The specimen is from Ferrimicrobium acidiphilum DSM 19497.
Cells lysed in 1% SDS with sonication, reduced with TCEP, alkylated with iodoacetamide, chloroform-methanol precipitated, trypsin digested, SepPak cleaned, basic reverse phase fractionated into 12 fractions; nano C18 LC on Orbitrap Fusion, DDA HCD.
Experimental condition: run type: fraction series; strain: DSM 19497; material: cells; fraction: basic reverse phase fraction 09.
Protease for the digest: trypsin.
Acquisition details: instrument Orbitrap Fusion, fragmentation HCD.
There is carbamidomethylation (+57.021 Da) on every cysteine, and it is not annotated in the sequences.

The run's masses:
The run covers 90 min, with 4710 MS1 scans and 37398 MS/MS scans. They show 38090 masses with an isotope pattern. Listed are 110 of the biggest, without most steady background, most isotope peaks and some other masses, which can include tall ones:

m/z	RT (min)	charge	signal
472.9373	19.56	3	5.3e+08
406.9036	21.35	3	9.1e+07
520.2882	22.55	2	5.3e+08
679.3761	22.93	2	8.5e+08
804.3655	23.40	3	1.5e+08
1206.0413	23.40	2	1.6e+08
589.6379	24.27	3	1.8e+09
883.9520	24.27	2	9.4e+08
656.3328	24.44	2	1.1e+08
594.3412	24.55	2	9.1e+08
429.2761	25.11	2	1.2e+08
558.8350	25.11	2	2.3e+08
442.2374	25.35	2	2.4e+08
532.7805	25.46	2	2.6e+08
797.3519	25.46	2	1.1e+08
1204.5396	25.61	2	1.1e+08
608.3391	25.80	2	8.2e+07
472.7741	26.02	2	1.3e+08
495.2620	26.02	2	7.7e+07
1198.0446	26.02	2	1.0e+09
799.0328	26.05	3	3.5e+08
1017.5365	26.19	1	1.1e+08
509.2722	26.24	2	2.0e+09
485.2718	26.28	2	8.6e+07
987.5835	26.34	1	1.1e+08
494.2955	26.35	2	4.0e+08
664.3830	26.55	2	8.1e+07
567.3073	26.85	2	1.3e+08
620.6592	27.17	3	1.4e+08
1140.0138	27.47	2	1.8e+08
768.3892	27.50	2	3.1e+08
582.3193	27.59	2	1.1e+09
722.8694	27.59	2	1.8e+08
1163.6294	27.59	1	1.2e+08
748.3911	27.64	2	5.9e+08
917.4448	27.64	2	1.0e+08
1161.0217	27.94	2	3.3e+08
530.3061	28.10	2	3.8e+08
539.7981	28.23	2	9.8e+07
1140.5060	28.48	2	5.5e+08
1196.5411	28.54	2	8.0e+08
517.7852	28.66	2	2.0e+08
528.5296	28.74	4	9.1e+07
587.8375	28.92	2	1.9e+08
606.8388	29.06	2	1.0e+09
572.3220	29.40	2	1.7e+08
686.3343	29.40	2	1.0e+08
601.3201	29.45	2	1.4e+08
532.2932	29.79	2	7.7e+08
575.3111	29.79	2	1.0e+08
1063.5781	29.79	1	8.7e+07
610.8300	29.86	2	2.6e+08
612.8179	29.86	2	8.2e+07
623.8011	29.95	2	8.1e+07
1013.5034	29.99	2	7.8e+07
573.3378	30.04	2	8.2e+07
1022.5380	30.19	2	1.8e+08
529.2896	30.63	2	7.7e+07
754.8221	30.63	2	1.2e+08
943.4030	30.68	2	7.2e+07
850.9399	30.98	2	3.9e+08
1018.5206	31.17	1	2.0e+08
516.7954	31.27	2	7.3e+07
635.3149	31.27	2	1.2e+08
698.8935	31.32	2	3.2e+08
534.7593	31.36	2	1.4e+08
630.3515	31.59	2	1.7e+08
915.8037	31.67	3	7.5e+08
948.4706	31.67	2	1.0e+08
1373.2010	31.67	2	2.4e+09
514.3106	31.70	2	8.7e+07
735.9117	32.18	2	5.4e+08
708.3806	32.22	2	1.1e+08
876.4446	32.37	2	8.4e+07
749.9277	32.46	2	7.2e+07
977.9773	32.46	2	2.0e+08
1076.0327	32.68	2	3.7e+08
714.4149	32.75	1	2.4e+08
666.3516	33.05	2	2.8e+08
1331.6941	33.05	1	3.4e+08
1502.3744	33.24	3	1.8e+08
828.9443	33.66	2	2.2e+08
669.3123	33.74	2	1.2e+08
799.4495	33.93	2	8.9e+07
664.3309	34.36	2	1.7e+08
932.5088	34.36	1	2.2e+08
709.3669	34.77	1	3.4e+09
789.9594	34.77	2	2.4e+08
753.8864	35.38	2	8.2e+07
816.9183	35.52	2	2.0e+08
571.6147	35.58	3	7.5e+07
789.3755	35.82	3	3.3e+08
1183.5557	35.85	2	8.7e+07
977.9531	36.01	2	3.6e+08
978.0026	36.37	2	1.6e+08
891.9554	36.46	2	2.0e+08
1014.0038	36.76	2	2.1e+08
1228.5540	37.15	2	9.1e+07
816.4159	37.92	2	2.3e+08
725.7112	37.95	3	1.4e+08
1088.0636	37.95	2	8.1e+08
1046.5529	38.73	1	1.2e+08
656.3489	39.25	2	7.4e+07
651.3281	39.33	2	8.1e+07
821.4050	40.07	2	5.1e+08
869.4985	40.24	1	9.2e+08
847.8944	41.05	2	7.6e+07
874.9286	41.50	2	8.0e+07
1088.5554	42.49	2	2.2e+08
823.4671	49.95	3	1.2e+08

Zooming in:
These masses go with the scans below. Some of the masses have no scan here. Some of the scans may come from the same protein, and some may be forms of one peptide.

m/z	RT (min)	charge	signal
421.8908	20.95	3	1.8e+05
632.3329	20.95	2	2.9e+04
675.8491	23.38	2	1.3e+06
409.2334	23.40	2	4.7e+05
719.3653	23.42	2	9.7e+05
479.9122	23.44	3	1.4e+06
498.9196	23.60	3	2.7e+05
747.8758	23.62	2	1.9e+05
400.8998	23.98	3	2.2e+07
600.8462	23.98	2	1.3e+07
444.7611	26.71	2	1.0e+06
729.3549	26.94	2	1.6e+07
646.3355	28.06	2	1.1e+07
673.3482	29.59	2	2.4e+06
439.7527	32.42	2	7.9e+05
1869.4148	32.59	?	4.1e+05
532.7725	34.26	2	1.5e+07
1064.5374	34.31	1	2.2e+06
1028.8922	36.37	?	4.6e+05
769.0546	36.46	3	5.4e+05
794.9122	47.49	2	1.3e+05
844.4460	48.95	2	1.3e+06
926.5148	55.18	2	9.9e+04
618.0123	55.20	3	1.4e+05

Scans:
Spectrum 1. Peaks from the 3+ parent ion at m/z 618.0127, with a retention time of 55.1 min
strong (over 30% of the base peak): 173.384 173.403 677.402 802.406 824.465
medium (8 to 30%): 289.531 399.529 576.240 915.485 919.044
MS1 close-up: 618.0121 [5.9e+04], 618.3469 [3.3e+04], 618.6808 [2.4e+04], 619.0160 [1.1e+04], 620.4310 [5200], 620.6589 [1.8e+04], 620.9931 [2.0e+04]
Suggested sequence: STGTAEAIALLFFLAAAGK
Assignment confidence: low, 60%
Also possible: anything else (low, 40%)
Source protein: NADH-quinone oxidoreductase subunit L (nuoL, A0A0D8FYQ5), if the peptide is right
Assignments: 677.402 (y_7), 802.406 (b_9), 824.465 (y_8), 915.485 (b_10)

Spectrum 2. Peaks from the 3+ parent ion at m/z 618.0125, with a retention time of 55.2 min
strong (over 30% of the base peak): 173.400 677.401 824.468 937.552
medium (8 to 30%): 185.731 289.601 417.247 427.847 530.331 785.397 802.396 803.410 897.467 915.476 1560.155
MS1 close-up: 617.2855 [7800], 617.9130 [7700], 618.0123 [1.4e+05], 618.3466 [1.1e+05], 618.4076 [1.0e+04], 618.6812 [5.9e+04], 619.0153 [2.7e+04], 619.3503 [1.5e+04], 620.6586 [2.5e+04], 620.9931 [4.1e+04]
Suggested sequence: STGTAEAIALLFFLAAAGK
Assignment confidence: fairly high, 90%
Also possible: nothing close
Source protein: NADH-quinone oxidoreductase subunit L (nuoL, A0A0D8FYQ5)
Assignments: 417.247 (y_5), 530.331 (y_6), 677.401 (y_7), 802.396 (b_9), 824.468 (y_8), 897.467 (b_10-H2O), 915.476 (b_10), 937.552 (y_9)

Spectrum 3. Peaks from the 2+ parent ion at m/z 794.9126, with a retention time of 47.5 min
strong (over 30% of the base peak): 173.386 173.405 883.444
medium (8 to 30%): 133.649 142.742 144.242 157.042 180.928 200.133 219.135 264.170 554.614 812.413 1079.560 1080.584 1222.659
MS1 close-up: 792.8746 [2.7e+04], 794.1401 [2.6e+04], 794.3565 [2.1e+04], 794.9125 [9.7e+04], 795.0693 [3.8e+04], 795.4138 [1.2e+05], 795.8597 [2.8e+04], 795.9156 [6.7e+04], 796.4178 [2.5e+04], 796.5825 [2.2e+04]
Suggested sequence: FLHDWLAPVFGSSL
Assignment confidence: fairly high, 90%
Also possible: nothing close
Source protein: NADH-quinone oxidoreductase subunit L (nuoL, A0A0D8FYQ5)
Assignments: 219.135 (y_2), 812.413 (b_6), 883.444 (b_7), 1079.560 (b_9)

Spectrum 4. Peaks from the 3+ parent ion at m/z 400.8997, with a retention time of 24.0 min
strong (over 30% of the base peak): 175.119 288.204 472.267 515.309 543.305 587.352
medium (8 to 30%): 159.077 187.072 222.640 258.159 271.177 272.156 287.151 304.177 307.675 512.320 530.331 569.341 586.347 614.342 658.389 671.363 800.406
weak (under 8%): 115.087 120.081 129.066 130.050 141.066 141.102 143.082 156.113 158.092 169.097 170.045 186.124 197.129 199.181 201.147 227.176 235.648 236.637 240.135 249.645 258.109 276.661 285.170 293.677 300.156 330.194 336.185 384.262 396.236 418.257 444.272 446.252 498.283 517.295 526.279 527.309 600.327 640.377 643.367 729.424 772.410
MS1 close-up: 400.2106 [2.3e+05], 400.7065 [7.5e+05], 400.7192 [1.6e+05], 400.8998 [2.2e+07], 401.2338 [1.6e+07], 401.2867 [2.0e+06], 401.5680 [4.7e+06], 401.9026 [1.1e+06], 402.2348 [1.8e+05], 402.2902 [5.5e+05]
Suggested sequence: FRPAAAGEIIR
Assignment confidence: high, 99%
Also possible: nothing close
Source protein: Potassium-transporting ATPase ATP-binding subunit (kdpB2, A0A0D8FT20)
Assignments: 115.087 (int AA-CO), 120.081 (immonium F), 129.066 (int AG), 141.102 (int PA-CO), 143.082 (int AA), 158.092 (y_1-NH3), 159.077 (int GE-CO), 169.097 (int PA), 175.119 (y_1), 187.072 (int GE), 199.181 (int II-CO), 201.147 (y_3 2+), 227.176 (int II), 236.637 (b_4 2+), 240.135 (int PAA), 258.109 (int AGE), 271.177 (y_2-NH3), 272.156 (b_5 2+), 287.151 (b_2-NH3), 288.204 (y_2), 300.156 (int GEI), 304.177 (b_2), 307.675 (b_6 2+), 336.185 (b_7 2+), 384.262 (y_3-NH3), 396.236 (int RPAA), 444.272 (a_4), 472.267 (b_4), 512.320 (y_4-H2O), 515.309 (a_5), 526.279 (b_5-NH3), 527.309 (y_10 2+), 530.331 (y_4), 543.305 (b_5), 569.341 (y_5-H2O), 586.347 (a_6), 587.352 (y_5), 614.342 (b_6), 640.377 (y_6-H2O), 643.367 (a_7), 658.389 (y_6), 671.363 (b_7), 729.424 (y_7), 772.410 (a_8), 800.406 (b_8)

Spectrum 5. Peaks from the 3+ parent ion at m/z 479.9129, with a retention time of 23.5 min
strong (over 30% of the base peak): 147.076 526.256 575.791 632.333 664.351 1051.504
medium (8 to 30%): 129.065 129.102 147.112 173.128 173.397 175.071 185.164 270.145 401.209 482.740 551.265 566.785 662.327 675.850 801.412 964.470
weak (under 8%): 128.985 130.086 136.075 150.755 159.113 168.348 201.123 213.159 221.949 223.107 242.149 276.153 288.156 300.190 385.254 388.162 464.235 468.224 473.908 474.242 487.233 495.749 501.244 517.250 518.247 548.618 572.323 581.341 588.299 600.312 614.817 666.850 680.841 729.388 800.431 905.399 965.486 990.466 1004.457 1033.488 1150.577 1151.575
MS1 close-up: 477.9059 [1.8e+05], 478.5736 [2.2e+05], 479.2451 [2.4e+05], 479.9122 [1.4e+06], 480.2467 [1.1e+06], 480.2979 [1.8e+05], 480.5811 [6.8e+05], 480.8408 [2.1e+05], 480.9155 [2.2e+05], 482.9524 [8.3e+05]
Suggested sequence: SSLVSYHLSSTEK
Assignment confidence: high, 99%
Also possible: nothing close
Source protein: NADH-quinone oxidoreductase subunit L (nuoL, A0A0D8FYQ5)
Assignments: 129.102 (y_1-H2O), 130.086 (y_1-NH3), 136.075 (immonium Y), 147.076 (a_2), 147.112 (y_1), 173.128 (int SL-CO), 175.071 (b_2), 185.164 (int LV-CO), 201.123 (int SL), 213.159 (int LV), 270.145 (b_3-H2O), 276.153 (y_2), 288.156 (b_3), 300.190 (int SLV), 388.162 (int SYH), 401.209 (y_7 2+), 464.235 (y_4), 473.908 (p-H2O 3+), 474.242 (p-NH3 3+), 482.740 (y_8 2+), 487.233 (int VSYH), 501.244 (int SYHL), 517.250 (y_9-H2O 2+), 526.256 (y_9 2+), 551.265 (y_5), 566.785 (y_10-H2O 2+), 575.791 (y_10 2+), 632.333 (y_11 2+), 664.351 (y_6), 666.850 (y_12-H2O 2+), 675.850 (y_12 2+), 801.412 (y_7), 964.470 (y_8), 1033.488 (y_9-H2O), 1051.504 (y_9), 1150.577 (y_10), 1151.575 (y_10 isotope)

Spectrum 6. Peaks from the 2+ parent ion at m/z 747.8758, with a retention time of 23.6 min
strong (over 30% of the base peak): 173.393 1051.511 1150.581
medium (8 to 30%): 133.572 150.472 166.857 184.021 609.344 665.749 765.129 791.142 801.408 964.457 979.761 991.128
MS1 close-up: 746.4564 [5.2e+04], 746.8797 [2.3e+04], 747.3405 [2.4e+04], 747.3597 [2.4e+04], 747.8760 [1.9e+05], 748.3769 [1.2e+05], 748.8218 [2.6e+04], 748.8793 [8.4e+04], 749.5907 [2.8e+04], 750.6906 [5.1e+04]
Against scan 5, the neutral mass is about 57.02 Da heavier. Recurring here: that scan's y_7, y_8, y_9 and y_10.
Suggested sequence: GSSLVSYHLSSTEK
Assignment confidence: fairly high, 90%
Also possible: nothing close
Source protein: NADH-quinone oxidoreductase subunit L (nuoL, A0A0D8FYQ5)
Assignments: 801.408 (y_7), 964.457 (y_8), 1051.511 (y_9), 1150.581 (y_10)

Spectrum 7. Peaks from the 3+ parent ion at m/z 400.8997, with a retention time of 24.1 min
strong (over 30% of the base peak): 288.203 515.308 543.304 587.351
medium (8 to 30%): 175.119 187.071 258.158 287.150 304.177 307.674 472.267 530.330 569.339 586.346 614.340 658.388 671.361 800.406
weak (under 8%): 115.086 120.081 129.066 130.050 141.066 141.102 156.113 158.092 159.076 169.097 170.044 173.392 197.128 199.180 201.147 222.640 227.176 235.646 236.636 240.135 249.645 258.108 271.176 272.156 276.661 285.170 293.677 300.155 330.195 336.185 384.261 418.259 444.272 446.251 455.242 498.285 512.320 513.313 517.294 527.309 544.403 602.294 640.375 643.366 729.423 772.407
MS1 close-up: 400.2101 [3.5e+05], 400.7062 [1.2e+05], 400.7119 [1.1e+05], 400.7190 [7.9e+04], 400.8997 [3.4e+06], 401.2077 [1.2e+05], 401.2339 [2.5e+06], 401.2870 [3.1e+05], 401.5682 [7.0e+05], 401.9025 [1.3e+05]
Same precursor as scan 4 and at about the same time. The peaks in common include that scan's y_1, y_2, y_3 2+, y_4, y_5, y_6, y_7 and y_10 2+.
Suggested sequence: FRPAAAGEIIR
Assignment confidence: high, 99%
Also possible: nothing close
Source protein: Potassium-transporting ATPase ATP-binding subunit (kdpB2, A0A0D8FT20)
Assignments: 120.081 (immonium F), 129.066 (int AG), 141.102 (int PA-CO), 158.092 (y_1-NH3), 159.076 (int GE-CO), 169.097 (int PA), 175.119 (y_1), 187.071 (int GE), 199.180 (int II-CO), 201.147 (y_3 2+), 227.176 (int II), 236.636 (b_4 2+), 240.135 (int PAA), 258.108 (int AGE), 271.176 (y_2-NH3), 272.156 (b_5 2+), 285.170 (y_5-H2O 2+), 287.150 (b_2-NH3), 288.203 (y_2), 300.155 (int GEI), 304.177 (b_2), 307.674 (b_6 2+), 336.185 (b_7 2+), 384.261 (y_3-NH3), 444.272 (a_4), 455.242 (b_4-NH3), 472.267 (b_4), 512.320 (y_4-H2O), 515.308 (a_5), 527.309 (y_10 2+), 530.330 (y_4), 543.304 (b_5), 569.339 (y_5-H2O), 586.346 (a_6), 587.351 (y_5), 614.340 (b_6), 640.375 (y_6-H2O), 643.366 (a_7), 658.388 (y_6), 671.361 (b_7), 729.423 (y_7), 772.407 (a_8), 800.406 (b_8)

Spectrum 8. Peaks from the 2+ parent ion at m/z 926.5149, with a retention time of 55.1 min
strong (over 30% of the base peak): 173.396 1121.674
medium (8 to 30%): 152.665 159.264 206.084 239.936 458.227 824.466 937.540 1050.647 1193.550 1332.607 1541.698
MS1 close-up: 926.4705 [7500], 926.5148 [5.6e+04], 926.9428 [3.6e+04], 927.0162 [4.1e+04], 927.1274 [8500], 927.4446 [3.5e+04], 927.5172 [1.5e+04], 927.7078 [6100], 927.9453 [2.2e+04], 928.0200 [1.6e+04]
Suggested sequence: STGTAEAIALLFFLAAAGK
Assignment confidence: low, 60%
Also possible: anything else (low, 40%)
Source protein: NADH-quinone oxidoreductase subunit L (nuoL, A0A0D8FYQ5), if the peptide is right
Assignments: 824.466 (y_8), 937.540 (y_9), 1050.647 (y_10), 1121.674 (y_11)

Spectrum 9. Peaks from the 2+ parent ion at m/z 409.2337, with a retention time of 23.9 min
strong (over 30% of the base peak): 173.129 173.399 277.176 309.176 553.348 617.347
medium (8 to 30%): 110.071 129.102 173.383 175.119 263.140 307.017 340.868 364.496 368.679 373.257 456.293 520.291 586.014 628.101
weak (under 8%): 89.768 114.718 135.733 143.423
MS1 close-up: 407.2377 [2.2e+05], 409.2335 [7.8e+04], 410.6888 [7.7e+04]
Suggested sequence: SLPM(ox)VVR
Assignment confidence: fairly high, 85%
Also possible: anything else (very low, 15%)
Source protein: AsnC family protein (FEAC_15840, A0A0D8FTP6)
Assignments: 173.129 (a_2), 175.119 (y_1), 277.176 (y_5-CH4SO 2+), 309.176 (y_5 2+), 373.257 (y_3), 456.293 (y_4-CH4SO), 520.291 (y_4), 553.348 (y_5-CH4SO), 617.347 (y_5)

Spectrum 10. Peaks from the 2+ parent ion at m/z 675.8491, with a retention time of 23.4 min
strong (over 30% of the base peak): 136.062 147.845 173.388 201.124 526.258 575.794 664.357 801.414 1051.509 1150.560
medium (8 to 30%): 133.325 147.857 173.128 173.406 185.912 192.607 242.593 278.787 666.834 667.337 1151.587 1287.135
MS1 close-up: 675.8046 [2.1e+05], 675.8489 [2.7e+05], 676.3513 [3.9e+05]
Relative to scan 5, the neutral mass is about 87.03 Da lighter. Recurring here: scan 5's y_6, y_7, y_9, y_9 2+ and y_10 2+. Shifted by that mass: scan 5's b_3 to 201.124 (b_2 here).
Suggested sequence: SLVSYHLSSTEK
Assignment confidence: fairly high, 90%
Also possible: nothing close
Source protein: NADH-quinone oxidoreductase subunit L (nuoL, A0A0D8FYQ5)
Assignments: 173.128 (a_2), 201.124 (b_2), 526.258 (y_9 2+), 575.794 (y_10 2+), 664.357 (y_6), 667.337 (p-NH3 2+), 801.414 (y_7), 1051.509 (y_9)

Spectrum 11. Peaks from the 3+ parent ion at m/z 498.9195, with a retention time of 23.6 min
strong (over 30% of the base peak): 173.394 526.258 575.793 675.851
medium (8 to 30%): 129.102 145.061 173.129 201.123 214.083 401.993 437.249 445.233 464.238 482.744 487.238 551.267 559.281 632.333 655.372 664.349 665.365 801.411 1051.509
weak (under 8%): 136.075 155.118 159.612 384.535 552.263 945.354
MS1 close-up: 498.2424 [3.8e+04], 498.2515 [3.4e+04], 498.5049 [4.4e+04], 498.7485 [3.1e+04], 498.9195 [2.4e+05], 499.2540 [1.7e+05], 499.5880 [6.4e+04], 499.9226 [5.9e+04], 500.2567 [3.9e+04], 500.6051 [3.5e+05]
Against scan 5, the neutral mass is about 57.02 Da heavier. The peaks in common include scan 5's y_6, y_7, y_8 2+, y_9, y_9 2+, y_10 2+, y_11 2+ and y_12 2+.
Suggested sequence: GSSLVSYHLSSTEK
Assignment confidence: high, 99%
Also possible: nothing close
Source protein: NADH-quinone oxidoreductase subunit L (nuoL, A0A0D8FYQ5)
Assignments: 129.102 (y_1-H2O), 136.075 (immonium Y), 145.061 (b_2), 173.129 (int SL-CO), 201.123 (int SL), 214.083 (b_3-H2O), 464.238 (y_4), 482.744 (y_8 2+), 526.258 (y_9 2+), 551.267 (y_5), 575.793 (y_10 2+), 632.333 (y_11 2+), 664.349 (y_6), 675.851 (y_12 2+), 801.411 (y_7), 1051.509 (y_9)

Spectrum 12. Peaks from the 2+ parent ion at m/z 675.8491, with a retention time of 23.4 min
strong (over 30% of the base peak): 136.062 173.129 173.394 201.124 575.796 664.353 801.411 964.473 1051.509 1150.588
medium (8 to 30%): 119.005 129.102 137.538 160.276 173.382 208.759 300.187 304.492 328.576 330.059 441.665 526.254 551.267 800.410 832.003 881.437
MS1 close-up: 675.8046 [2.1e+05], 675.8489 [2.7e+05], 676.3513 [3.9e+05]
Same precursor as scan 10 and at about the same time. Shared peaks include that scan's b_2, y_6, y_7, y_9, y_9 2+ and y_10 2+.
Suggested sequence: SLVSYHLSSTEK
Assignment confidence: high, 99%
Also possible: nothing close
Source protein: NADH-quinone oxidoreductase subunit L (nuoL, A0A0D8FYQ5)
Assignments: 129.102 (y_1-H2O), 173.129 (a_2), 201.124 (b_2), 300.187 (b_3), 526.254 (y_9 2+), 551.267 (y_5), 575.796 (y_10 2+), 664.353 (y_6), 801.411 (y_7), 964.473 (y_8), 1051.509 (y_9), 1150.588 (y_10)

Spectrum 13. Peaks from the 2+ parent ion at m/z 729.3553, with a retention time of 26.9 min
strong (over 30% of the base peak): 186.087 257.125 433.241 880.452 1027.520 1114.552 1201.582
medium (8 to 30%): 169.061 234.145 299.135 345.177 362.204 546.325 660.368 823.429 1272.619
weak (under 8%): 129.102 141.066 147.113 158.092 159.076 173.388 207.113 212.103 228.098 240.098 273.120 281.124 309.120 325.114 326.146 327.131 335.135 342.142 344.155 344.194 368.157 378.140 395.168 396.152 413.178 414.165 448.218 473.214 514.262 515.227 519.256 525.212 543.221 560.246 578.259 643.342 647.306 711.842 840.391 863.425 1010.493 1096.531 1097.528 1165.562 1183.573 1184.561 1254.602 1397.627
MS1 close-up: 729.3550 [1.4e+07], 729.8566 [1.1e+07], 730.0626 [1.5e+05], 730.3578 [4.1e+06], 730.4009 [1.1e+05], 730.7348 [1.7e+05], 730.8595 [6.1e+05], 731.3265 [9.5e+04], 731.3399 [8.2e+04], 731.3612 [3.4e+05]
Suggested sequence: ANASSFGYNLAQSK
Assignment confidence: high, 99%
Also possible: nothing close
Source protein: peptidoglycan glycosyltransferase (mrdB, A0A0D8FYX0)
Assignments: 129.102 (y_1-H2O), 141.066 (int AS-H2O), 147.113 (y_1), 158.092 (a_2), 159.076 (int AS), 169.061 (b_2-NH3), 186.087 (b_2), 234.145 (y_2), 240.098 (b_3-NH3), 257.125 (b_3), 273.120 (int NAS), 326.146 (b_4-H2O), 327.131 (b_4-NH3), 335.135 (int GYN), 344.155 (b_4), 344.194 (y_3-H2O), 345.177 (y_3-NH3), 362.204 (y_3), 413.178 (b_5-H2O), 414.165 (b_5-NH3), 433.241 (y_4), 448.218 (int GYNL), 514.262 (y_9 2+), 546.325 (y_5), 560.246 (b_6-H2O), 578.259 (b_6), 643.342 (y_6-NH3), 660.368 (y_6), 823.429 (y_7), 863.425 (y_8-NH3), 880.452 (y_8), 1010.493 (y_9-NH3), 1027.520 (y_9), 1097.528 (y_10-NH3), 1114.552 (y_10), 1183.573 (y_11-H2O), 1184.561 (y_11-NH3), 1201.582 (y_11), 1254.602 (y_12-H2O), 1272.619 (y_12)

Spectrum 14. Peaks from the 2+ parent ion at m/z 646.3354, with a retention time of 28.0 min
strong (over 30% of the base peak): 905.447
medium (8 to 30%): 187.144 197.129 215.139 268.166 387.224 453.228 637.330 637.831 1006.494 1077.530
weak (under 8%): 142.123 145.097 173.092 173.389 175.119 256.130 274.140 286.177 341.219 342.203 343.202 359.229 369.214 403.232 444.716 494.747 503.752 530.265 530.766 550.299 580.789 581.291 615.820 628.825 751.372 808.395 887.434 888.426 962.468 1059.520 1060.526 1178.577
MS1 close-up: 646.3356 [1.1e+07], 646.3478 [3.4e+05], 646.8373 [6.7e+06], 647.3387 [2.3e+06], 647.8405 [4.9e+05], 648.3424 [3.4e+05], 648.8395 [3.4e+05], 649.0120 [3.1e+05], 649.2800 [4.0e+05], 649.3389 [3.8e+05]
Suggested sequence: ITATPGNSFLDR
Assignment confidence: high, 99%
Also possible: nothing close
Source protein: Potassium-transporting ATPase ATP-binding subunit (kdpB2, A0A0D8FT20)
Assignments: 145.097 (int TA-CO), 173.092 (int TA), 175.119 (y_1), 187.144 (a_2), 197.129 (b_2-H2O), 215.139 (b_2), 256.130 (int TPG), 268.166 (b_3-H2O), 274.140 (int TAT), 286.177 (b_3), 359.229 (a_4), 369.214 (b_4-H2O), 387.224 (b_4), 403.232 (y_3), 444.716 (y_8-NH3 2+), 453.228 (y_8 2+), 494.747 (y_9-H2O 2+), 503.752 (y_9 2+), 530.265 (y_10-H2O 2+), 530.766 (y_10-H2O 2+ isotope), 550.299 (y_4), 580.789 (y_11-H2O 2+), 581.291 (y_11-H2O 2+ isotope), 637.330 (y_5), 751.372 (y_6), 808.395 (y_7), 887.434 (y_8-H2O), 888.426 (y_8-NH3), 905.447 (y_8), 1006.494 (y_9), 1059.520 (y_10-H2O), 1077.530 (y_10), 1178.577 (y_11)

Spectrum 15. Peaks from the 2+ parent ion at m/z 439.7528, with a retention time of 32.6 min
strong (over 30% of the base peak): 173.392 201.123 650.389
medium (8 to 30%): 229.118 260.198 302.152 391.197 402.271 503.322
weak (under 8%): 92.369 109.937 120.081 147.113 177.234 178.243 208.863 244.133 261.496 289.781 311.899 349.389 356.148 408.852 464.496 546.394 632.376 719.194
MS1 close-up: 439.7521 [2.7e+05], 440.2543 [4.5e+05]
Suggested sequence: DIFTAAIK
Assignment confidence: high, 99%
Also possible: nothing close
Source protein: Potassium-transporting ATPase ATP-binding subunit (kdpB2, A0A0D8FT20)
Assignments: 120.081 (immonium F), 147.113 (y_1), 201.123 (a_2), 229.118 (b_2), 260.198 (y_2), 391.197 (int FTAA), 402.271 (y_4), 503.322 (y_5), 632.376 (y_6-H2O), 650.389 (y_6)

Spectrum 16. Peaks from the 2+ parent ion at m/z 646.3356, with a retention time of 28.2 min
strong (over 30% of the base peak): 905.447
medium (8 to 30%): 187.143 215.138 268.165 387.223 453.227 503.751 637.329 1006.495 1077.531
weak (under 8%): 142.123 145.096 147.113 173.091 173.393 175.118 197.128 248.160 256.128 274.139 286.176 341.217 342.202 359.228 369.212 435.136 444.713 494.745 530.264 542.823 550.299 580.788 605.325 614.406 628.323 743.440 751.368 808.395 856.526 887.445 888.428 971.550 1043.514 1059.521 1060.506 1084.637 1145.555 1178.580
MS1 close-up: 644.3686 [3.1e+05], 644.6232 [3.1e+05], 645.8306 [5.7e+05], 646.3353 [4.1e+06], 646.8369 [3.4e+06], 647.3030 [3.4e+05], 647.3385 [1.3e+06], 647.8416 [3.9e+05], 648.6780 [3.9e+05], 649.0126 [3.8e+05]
The same precursor as scan 14 and at about the same time. Recurring here: that scan's y_6, y_7, y_8, y_8 2+, y_9, y_9 2+, y_10 and y_11.
Suggested sequence: ITATPGNSFLDR
Assignment confidence: high, 99%
Also possible: nothing close
Source protein: Potassium-transporting ATPase ATP-binding subunit (kdpB2, A0A0D8FT20)
Assignments: 145.096 (int TA-CO), 173.091 (int TA), 175.118 (y_1), 187.143 (a_2), 197.128 (b_2-H2O), 215.138 (b_2), 256.128 (int TPG), 268.165 (b_3-H2O), 274.139 (int TAT), 286.176 (b_3), 359.228 (a_4), 369.212 (b_4-H2O), 387.223 (b_4), 444.713 (y_8-NH3 2+), 453.227 (y_8 2+), 494.745 (y_9-H2O 2+), 503.751 (y_9 2+), 530.264 (y_10-H2O 2+), 550.299 (y_4), 580.788 (y_11-H2O 2+), 637.329 (y_5), 751.368 (y_6), 808.395 (y_7), 888.428 (y_8-NH3), 905.447 (y_8), 1006.495 (y_9), 1059.521 (y_10-H2O), 1060.506 (y_10-NH3), 1077.531 (y_10), 1178.580 (y_11)

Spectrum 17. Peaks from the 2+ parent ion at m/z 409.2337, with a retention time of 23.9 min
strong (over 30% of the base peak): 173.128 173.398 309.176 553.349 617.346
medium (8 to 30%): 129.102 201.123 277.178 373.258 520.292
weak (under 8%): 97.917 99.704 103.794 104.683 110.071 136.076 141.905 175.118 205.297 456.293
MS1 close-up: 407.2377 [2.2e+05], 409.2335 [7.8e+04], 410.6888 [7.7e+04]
The same precursor as scan 9 and at about the same time. Recurring here: that scan's y_1, y_3, y_4, y_5 and y_5 2+.
Suggested sequence: SLPM(ox)VVR
Assignment confidence: medium, 75%
Also possible: anything else (very low, 25%)
Source protein: AsnC family protein (FEAC_15840, A0A0D8FTP6), if the peptide is right
Assignments: 173.128 (a_2), 175.118 (y_1), 201.123 (b_2), 277.178 (y_5-CH4SO 2+), 309.176 (y_5 2+), 373.258 (y_3), 456.293 (y_4-CH4SO), 520.292 (y_4), 553.349 (y_5-CH4SO), 617.346 (y_5)

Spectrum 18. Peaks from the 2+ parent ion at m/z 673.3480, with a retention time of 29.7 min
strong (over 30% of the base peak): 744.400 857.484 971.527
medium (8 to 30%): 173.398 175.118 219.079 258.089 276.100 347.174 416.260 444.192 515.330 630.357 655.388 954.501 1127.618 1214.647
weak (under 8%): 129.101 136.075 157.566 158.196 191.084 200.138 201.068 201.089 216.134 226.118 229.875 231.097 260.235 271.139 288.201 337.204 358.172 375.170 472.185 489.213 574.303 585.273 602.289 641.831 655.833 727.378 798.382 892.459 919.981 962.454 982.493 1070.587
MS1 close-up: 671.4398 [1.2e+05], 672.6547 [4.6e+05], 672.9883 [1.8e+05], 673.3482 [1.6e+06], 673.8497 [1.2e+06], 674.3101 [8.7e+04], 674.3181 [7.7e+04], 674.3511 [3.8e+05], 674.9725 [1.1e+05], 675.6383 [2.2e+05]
Suggested sequence: MSGVNINDVQIR
Assignment confidence: high, 99%
Also possible: nothing close
Source protein: Potassium-transporting ATPase ATP-binding subunit (kdpB2, A0A0D8FT20)
Assignments: 175.118 (y_1), 191.084 (a_2), 201.068 (b_2-H2O), 219.079 (b_2), 258.089 (b_3-H2O), 271.139 (int GVN), 276.100 (b_3), 288.201 (y_2), 347.174 (a_4), 358.172 (int SGVN), 375.170 (b_4), 416.260 (y_3), 472.185 (b_5-NH3), 489.213 (b_5), 515.330 (y_4), 574.303 (a_6), 585.273 (b_6-NH3), 602.289 (b_6), 630.357 (y_5), 727.378 (y_6-NH3), 744.400 (y_6), 857.484 (y_7), 954.501 (y_8-NH3), 971.527 (y_8), 1070.587 (y_9), 1127.618 (y_10), 1214.647 (y_11)

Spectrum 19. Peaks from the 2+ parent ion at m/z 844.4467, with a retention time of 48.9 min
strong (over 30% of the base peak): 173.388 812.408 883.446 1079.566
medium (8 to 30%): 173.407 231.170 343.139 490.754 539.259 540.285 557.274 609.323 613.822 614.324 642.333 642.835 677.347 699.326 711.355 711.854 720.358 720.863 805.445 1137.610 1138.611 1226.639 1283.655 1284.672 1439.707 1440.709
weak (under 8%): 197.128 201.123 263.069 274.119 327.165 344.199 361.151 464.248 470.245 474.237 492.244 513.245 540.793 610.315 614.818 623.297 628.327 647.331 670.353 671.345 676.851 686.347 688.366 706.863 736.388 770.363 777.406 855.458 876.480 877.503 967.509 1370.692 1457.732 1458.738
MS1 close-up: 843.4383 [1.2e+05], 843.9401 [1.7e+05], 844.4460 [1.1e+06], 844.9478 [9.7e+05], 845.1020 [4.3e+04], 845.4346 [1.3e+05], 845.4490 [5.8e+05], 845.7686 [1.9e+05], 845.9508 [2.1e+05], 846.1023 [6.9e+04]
Compared with scan 3, the neutral mass is about 99.07 Da heavier. Recurring here: scan 3's b_6, b_7 and b_9.
Suggested sequence: FLHDWLAPVFGSSLV
Assignment confidence: high, 99%
Also possible: nothing close
Source protein: NADH-quinone oxidoreductase subunit L (nuoL, A0A0D8FYQ5)
Assignments: 197.128 (int PV), 201.123 (int SL), 231.170 (y_2), 344.199 (int PVF), 490.754 (b_8 2+), 513.245 (b_4), 540.285 (b_9 2+), 609.323 (y_6), 613.822 (b_10 2+), 614.324 (b_10 2+ isotope), 642.333 (b_11 2+), 642.835 (b_11 2+ isotope), 676.851 (b_12-H2O 2+), 699.326 (b_5), 720.358 (b_13-H2O 2+), 720.863 (b_13-H2O 2+ isotope), 805.445 (y_8), 812.408 (b_6), 876.480 (y_9), 883.446 (b_7), 1079.566 (b_9), 1226.639 (b_10), 1283.655 (b_11), 1370.692 (b_12), 1439.707 (b_13-H2O), 1440.709 (b_13-H2O isotope), 1457.732 (b_13), 1458.738 (b_13 isotope)

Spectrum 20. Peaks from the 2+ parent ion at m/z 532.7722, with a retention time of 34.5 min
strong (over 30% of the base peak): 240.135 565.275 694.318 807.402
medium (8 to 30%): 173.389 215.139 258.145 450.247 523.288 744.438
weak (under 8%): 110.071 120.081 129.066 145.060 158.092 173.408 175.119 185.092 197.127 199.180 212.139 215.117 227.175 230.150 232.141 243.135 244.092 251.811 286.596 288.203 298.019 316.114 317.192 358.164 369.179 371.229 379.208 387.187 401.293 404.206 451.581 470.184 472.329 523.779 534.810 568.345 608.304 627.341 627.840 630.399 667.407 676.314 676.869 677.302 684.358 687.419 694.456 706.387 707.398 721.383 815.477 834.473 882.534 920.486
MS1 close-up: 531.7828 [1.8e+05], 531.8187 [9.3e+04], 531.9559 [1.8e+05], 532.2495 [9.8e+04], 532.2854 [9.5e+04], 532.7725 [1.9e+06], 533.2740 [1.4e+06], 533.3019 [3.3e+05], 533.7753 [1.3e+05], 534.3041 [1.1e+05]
Suggested sequence: GSILEDAFGR
Assignment confidence: high, 99%
Also possible: nothing close
Source protein: NADH-quinone oxidoreductase subunit L (nuoL, A0A0D8FYQ5)
Assignments: 120.081 (immonium F), 145.060 (b_2), 158.092 (y_1-NH3), 175.119 (y_1), 199.180 (int IL-CO), 215.117 (y_2-NH3), 215.139 (int LE-CO), 227.175 (int IL), 230.150 (a_3), 232.141 (y_2), 240.135 (b_3-H2O), 243.135 (int LE), 258.145 (b_3), 316.114 (int EDA), 358.164 (int LED), 371.229 (b_4), 379.208 (y_3), 404.206 (y_7 2+), 450.247 (y_4), 565.275 (y_5), 676.314 (y_6-H2O), 694.318 (y_6), 807.402 (y_7), 920.486 (y_8)
Probable second peptide in the scan: AAIEEGIVAGGGTALLR/3 at m/z 533.30, with 288.203 (y_2), 472.329 (y_4), 630.399 (y_6), 684.358 (b_7), 687.419 (y_7), 744.438 (y_8), 815.477 (y_9)

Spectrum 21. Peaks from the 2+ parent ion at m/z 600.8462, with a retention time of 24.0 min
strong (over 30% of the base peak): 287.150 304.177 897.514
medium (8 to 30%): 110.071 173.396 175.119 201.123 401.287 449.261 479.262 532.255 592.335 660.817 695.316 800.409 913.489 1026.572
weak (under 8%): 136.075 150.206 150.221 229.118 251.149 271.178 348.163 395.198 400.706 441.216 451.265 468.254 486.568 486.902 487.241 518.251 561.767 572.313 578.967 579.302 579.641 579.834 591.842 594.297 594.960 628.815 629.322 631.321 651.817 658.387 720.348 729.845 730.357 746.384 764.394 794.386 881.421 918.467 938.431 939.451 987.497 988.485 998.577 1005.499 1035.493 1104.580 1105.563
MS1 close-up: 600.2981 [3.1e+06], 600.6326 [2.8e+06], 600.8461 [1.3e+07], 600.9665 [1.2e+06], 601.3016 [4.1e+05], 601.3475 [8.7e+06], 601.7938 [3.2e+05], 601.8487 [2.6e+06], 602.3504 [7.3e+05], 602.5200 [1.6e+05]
Same neutral mass as scan 4, in a different charge state and at about the same time. The peaks in common include that scan's b_2, b_8, y_1 and y_6.
Suggested sequence: FRPAAAGEIIR
Assignment confidence: high, 99%
Also possible: nothing close
Source protein: Potassium-transporting ATPase ATP-binding subunit (kdpB2, A0A0D8FT20)
Assignments: 175.119 (y_1), 271.178 (y_2-NH3), 287.150 (b_2-NH3), 304.177 (b_2), 400.706 (b_8 2+), 401.287 (y_3), 449.261 (y_9 2+), 591.842 (p-H2O 2+), 592.335 (p-NH3 2+), 658.387 (y_6), 800.409 (b_8), 897.514 (y_9), 913.489 (b_9), 998.577 (a_10), 1026.572 (b_10)
Probable second peptide in the scan: DILHPTSPGSVYHM(ox)TK/3 at m/z 600.30, with 229.118 (b_2), 395.198 (y_3), 479.262 (b_4), 532.255 (y_4), 695.316 (y_5), 764.394 (b_7), 794.386 (y_6), 881.421 (y_7), 918.467 (b_9), 1005.499 (b_10), 1035.493 (y_9)

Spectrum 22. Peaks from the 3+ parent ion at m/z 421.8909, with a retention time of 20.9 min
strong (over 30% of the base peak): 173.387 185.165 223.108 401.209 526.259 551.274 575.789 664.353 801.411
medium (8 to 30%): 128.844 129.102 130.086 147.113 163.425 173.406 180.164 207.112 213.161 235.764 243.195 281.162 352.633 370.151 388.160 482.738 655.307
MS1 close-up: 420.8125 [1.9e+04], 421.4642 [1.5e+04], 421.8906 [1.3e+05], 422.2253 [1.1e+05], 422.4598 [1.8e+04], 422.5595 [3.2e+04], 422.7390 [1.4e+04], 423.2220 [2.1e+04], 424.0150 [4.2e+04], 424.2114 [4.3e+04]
Relative to scan 10, the neutral mass is about 87.03 Da lighter. Recurring here: that scan's y_6, y_7, y_9 2+ and y_10 2+.
Suggested sequence: LVSYHLSSTEK
Assignment confidence: high, 99%
Also possible: nothing close
Source protein: NADH-quinone oxidoreductase subunit L (nuoL, A0A0D8FYQ5)
Assignments: 129.102 (y_1-H2O), 130.086 (y_1-NH3), 147.113 (y_1), 185.165 (a_2), 213.161 (b_2), 370.151 (int SYH-H2O), 388.160 (int SYH), 401.209 (y_7 2+), 482.738 (y_8 2+), 526.259 (y_9 2+), 551.274 (y_5), 575.789 (y_10 2+), 664.353 (y_6), 801.411 (y_7)

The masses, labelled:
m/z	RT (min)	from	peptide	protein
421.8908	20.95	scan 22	LVSYHLSSTEK	nuoL
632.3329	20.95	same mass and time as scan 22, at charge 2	LVSYHLSSTEK	nuoL
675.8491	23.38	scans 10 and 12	SLVSYHLSSTEK	nuoL
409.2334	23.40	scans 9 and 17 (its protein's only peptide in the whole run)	SLPM(ox)VVR	AsnC family protein (A0A0D8FTP6) (rests on one peptide)
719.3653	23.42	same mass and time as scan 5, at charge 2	SSLVSYHLSSTEK	nuoL
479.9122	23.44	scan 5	SSLVSYHLSSTEK	nuoL
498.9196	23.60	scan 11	GSSLVSYHLSSTEK	nuoL
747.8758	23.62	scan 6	GSSLVSYHLSSTEK	nuoL
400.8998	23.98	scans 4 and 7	FRPAAAGEIIR	kdpB2
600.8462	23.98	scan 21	FRPAAAGEIIR	kdpB2
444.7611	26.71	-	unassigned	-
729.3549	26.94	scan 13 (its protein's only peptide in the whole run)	ANASSFGYNLAQSK	mrdB (rests on one peptide)
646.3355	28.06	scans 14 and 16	ITATPGNSFLDR	kdpB2
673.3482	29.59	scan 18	MSGVNINDVQIR	kdpB2
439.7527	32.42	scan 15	DIFTAAIK	kdpB2
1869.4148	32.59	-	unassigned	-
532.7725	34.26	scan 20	GSILEDAFGR	nuoL
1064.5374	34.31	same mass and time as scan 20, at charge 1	GSILEDAFGR	nuoL
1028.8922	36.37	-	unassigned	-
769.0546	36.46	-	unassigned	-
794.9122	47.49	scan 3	FLHDWLAPVFGSSL	nuoL
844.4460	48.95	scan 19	FLHDWLAPVFGSSLV	nuoL
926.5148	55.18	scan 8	STGTAEAIALLFFLAAAGK (uncertain)	nuoL, if the peptide is right
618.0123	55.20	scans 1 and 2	STGTAEAIALLFFLAAAGK	nuoL

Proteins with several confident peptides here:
- Scans 2, 3, 5, 6, 10, 11, 12, 19, 20 and 22: 8 peptides of NADH-quinone oxidoreductase subunit L (nuoL, A0A0D8FYQ5). These scans cover residues 210-228, 398-407 and 482-505 of its 625 residues. Scans 1 and 8 may belong here too.
- Scans 4, 7, 14, 15, 16, 18 and 21: 4 peptides of Potassium-transporting ATPase ATP-binding subunit (kdpB2, A0A0D8FT20). These scans cover residues 20-27, 189-200, 380-391 and 638-648 of its 679 residues.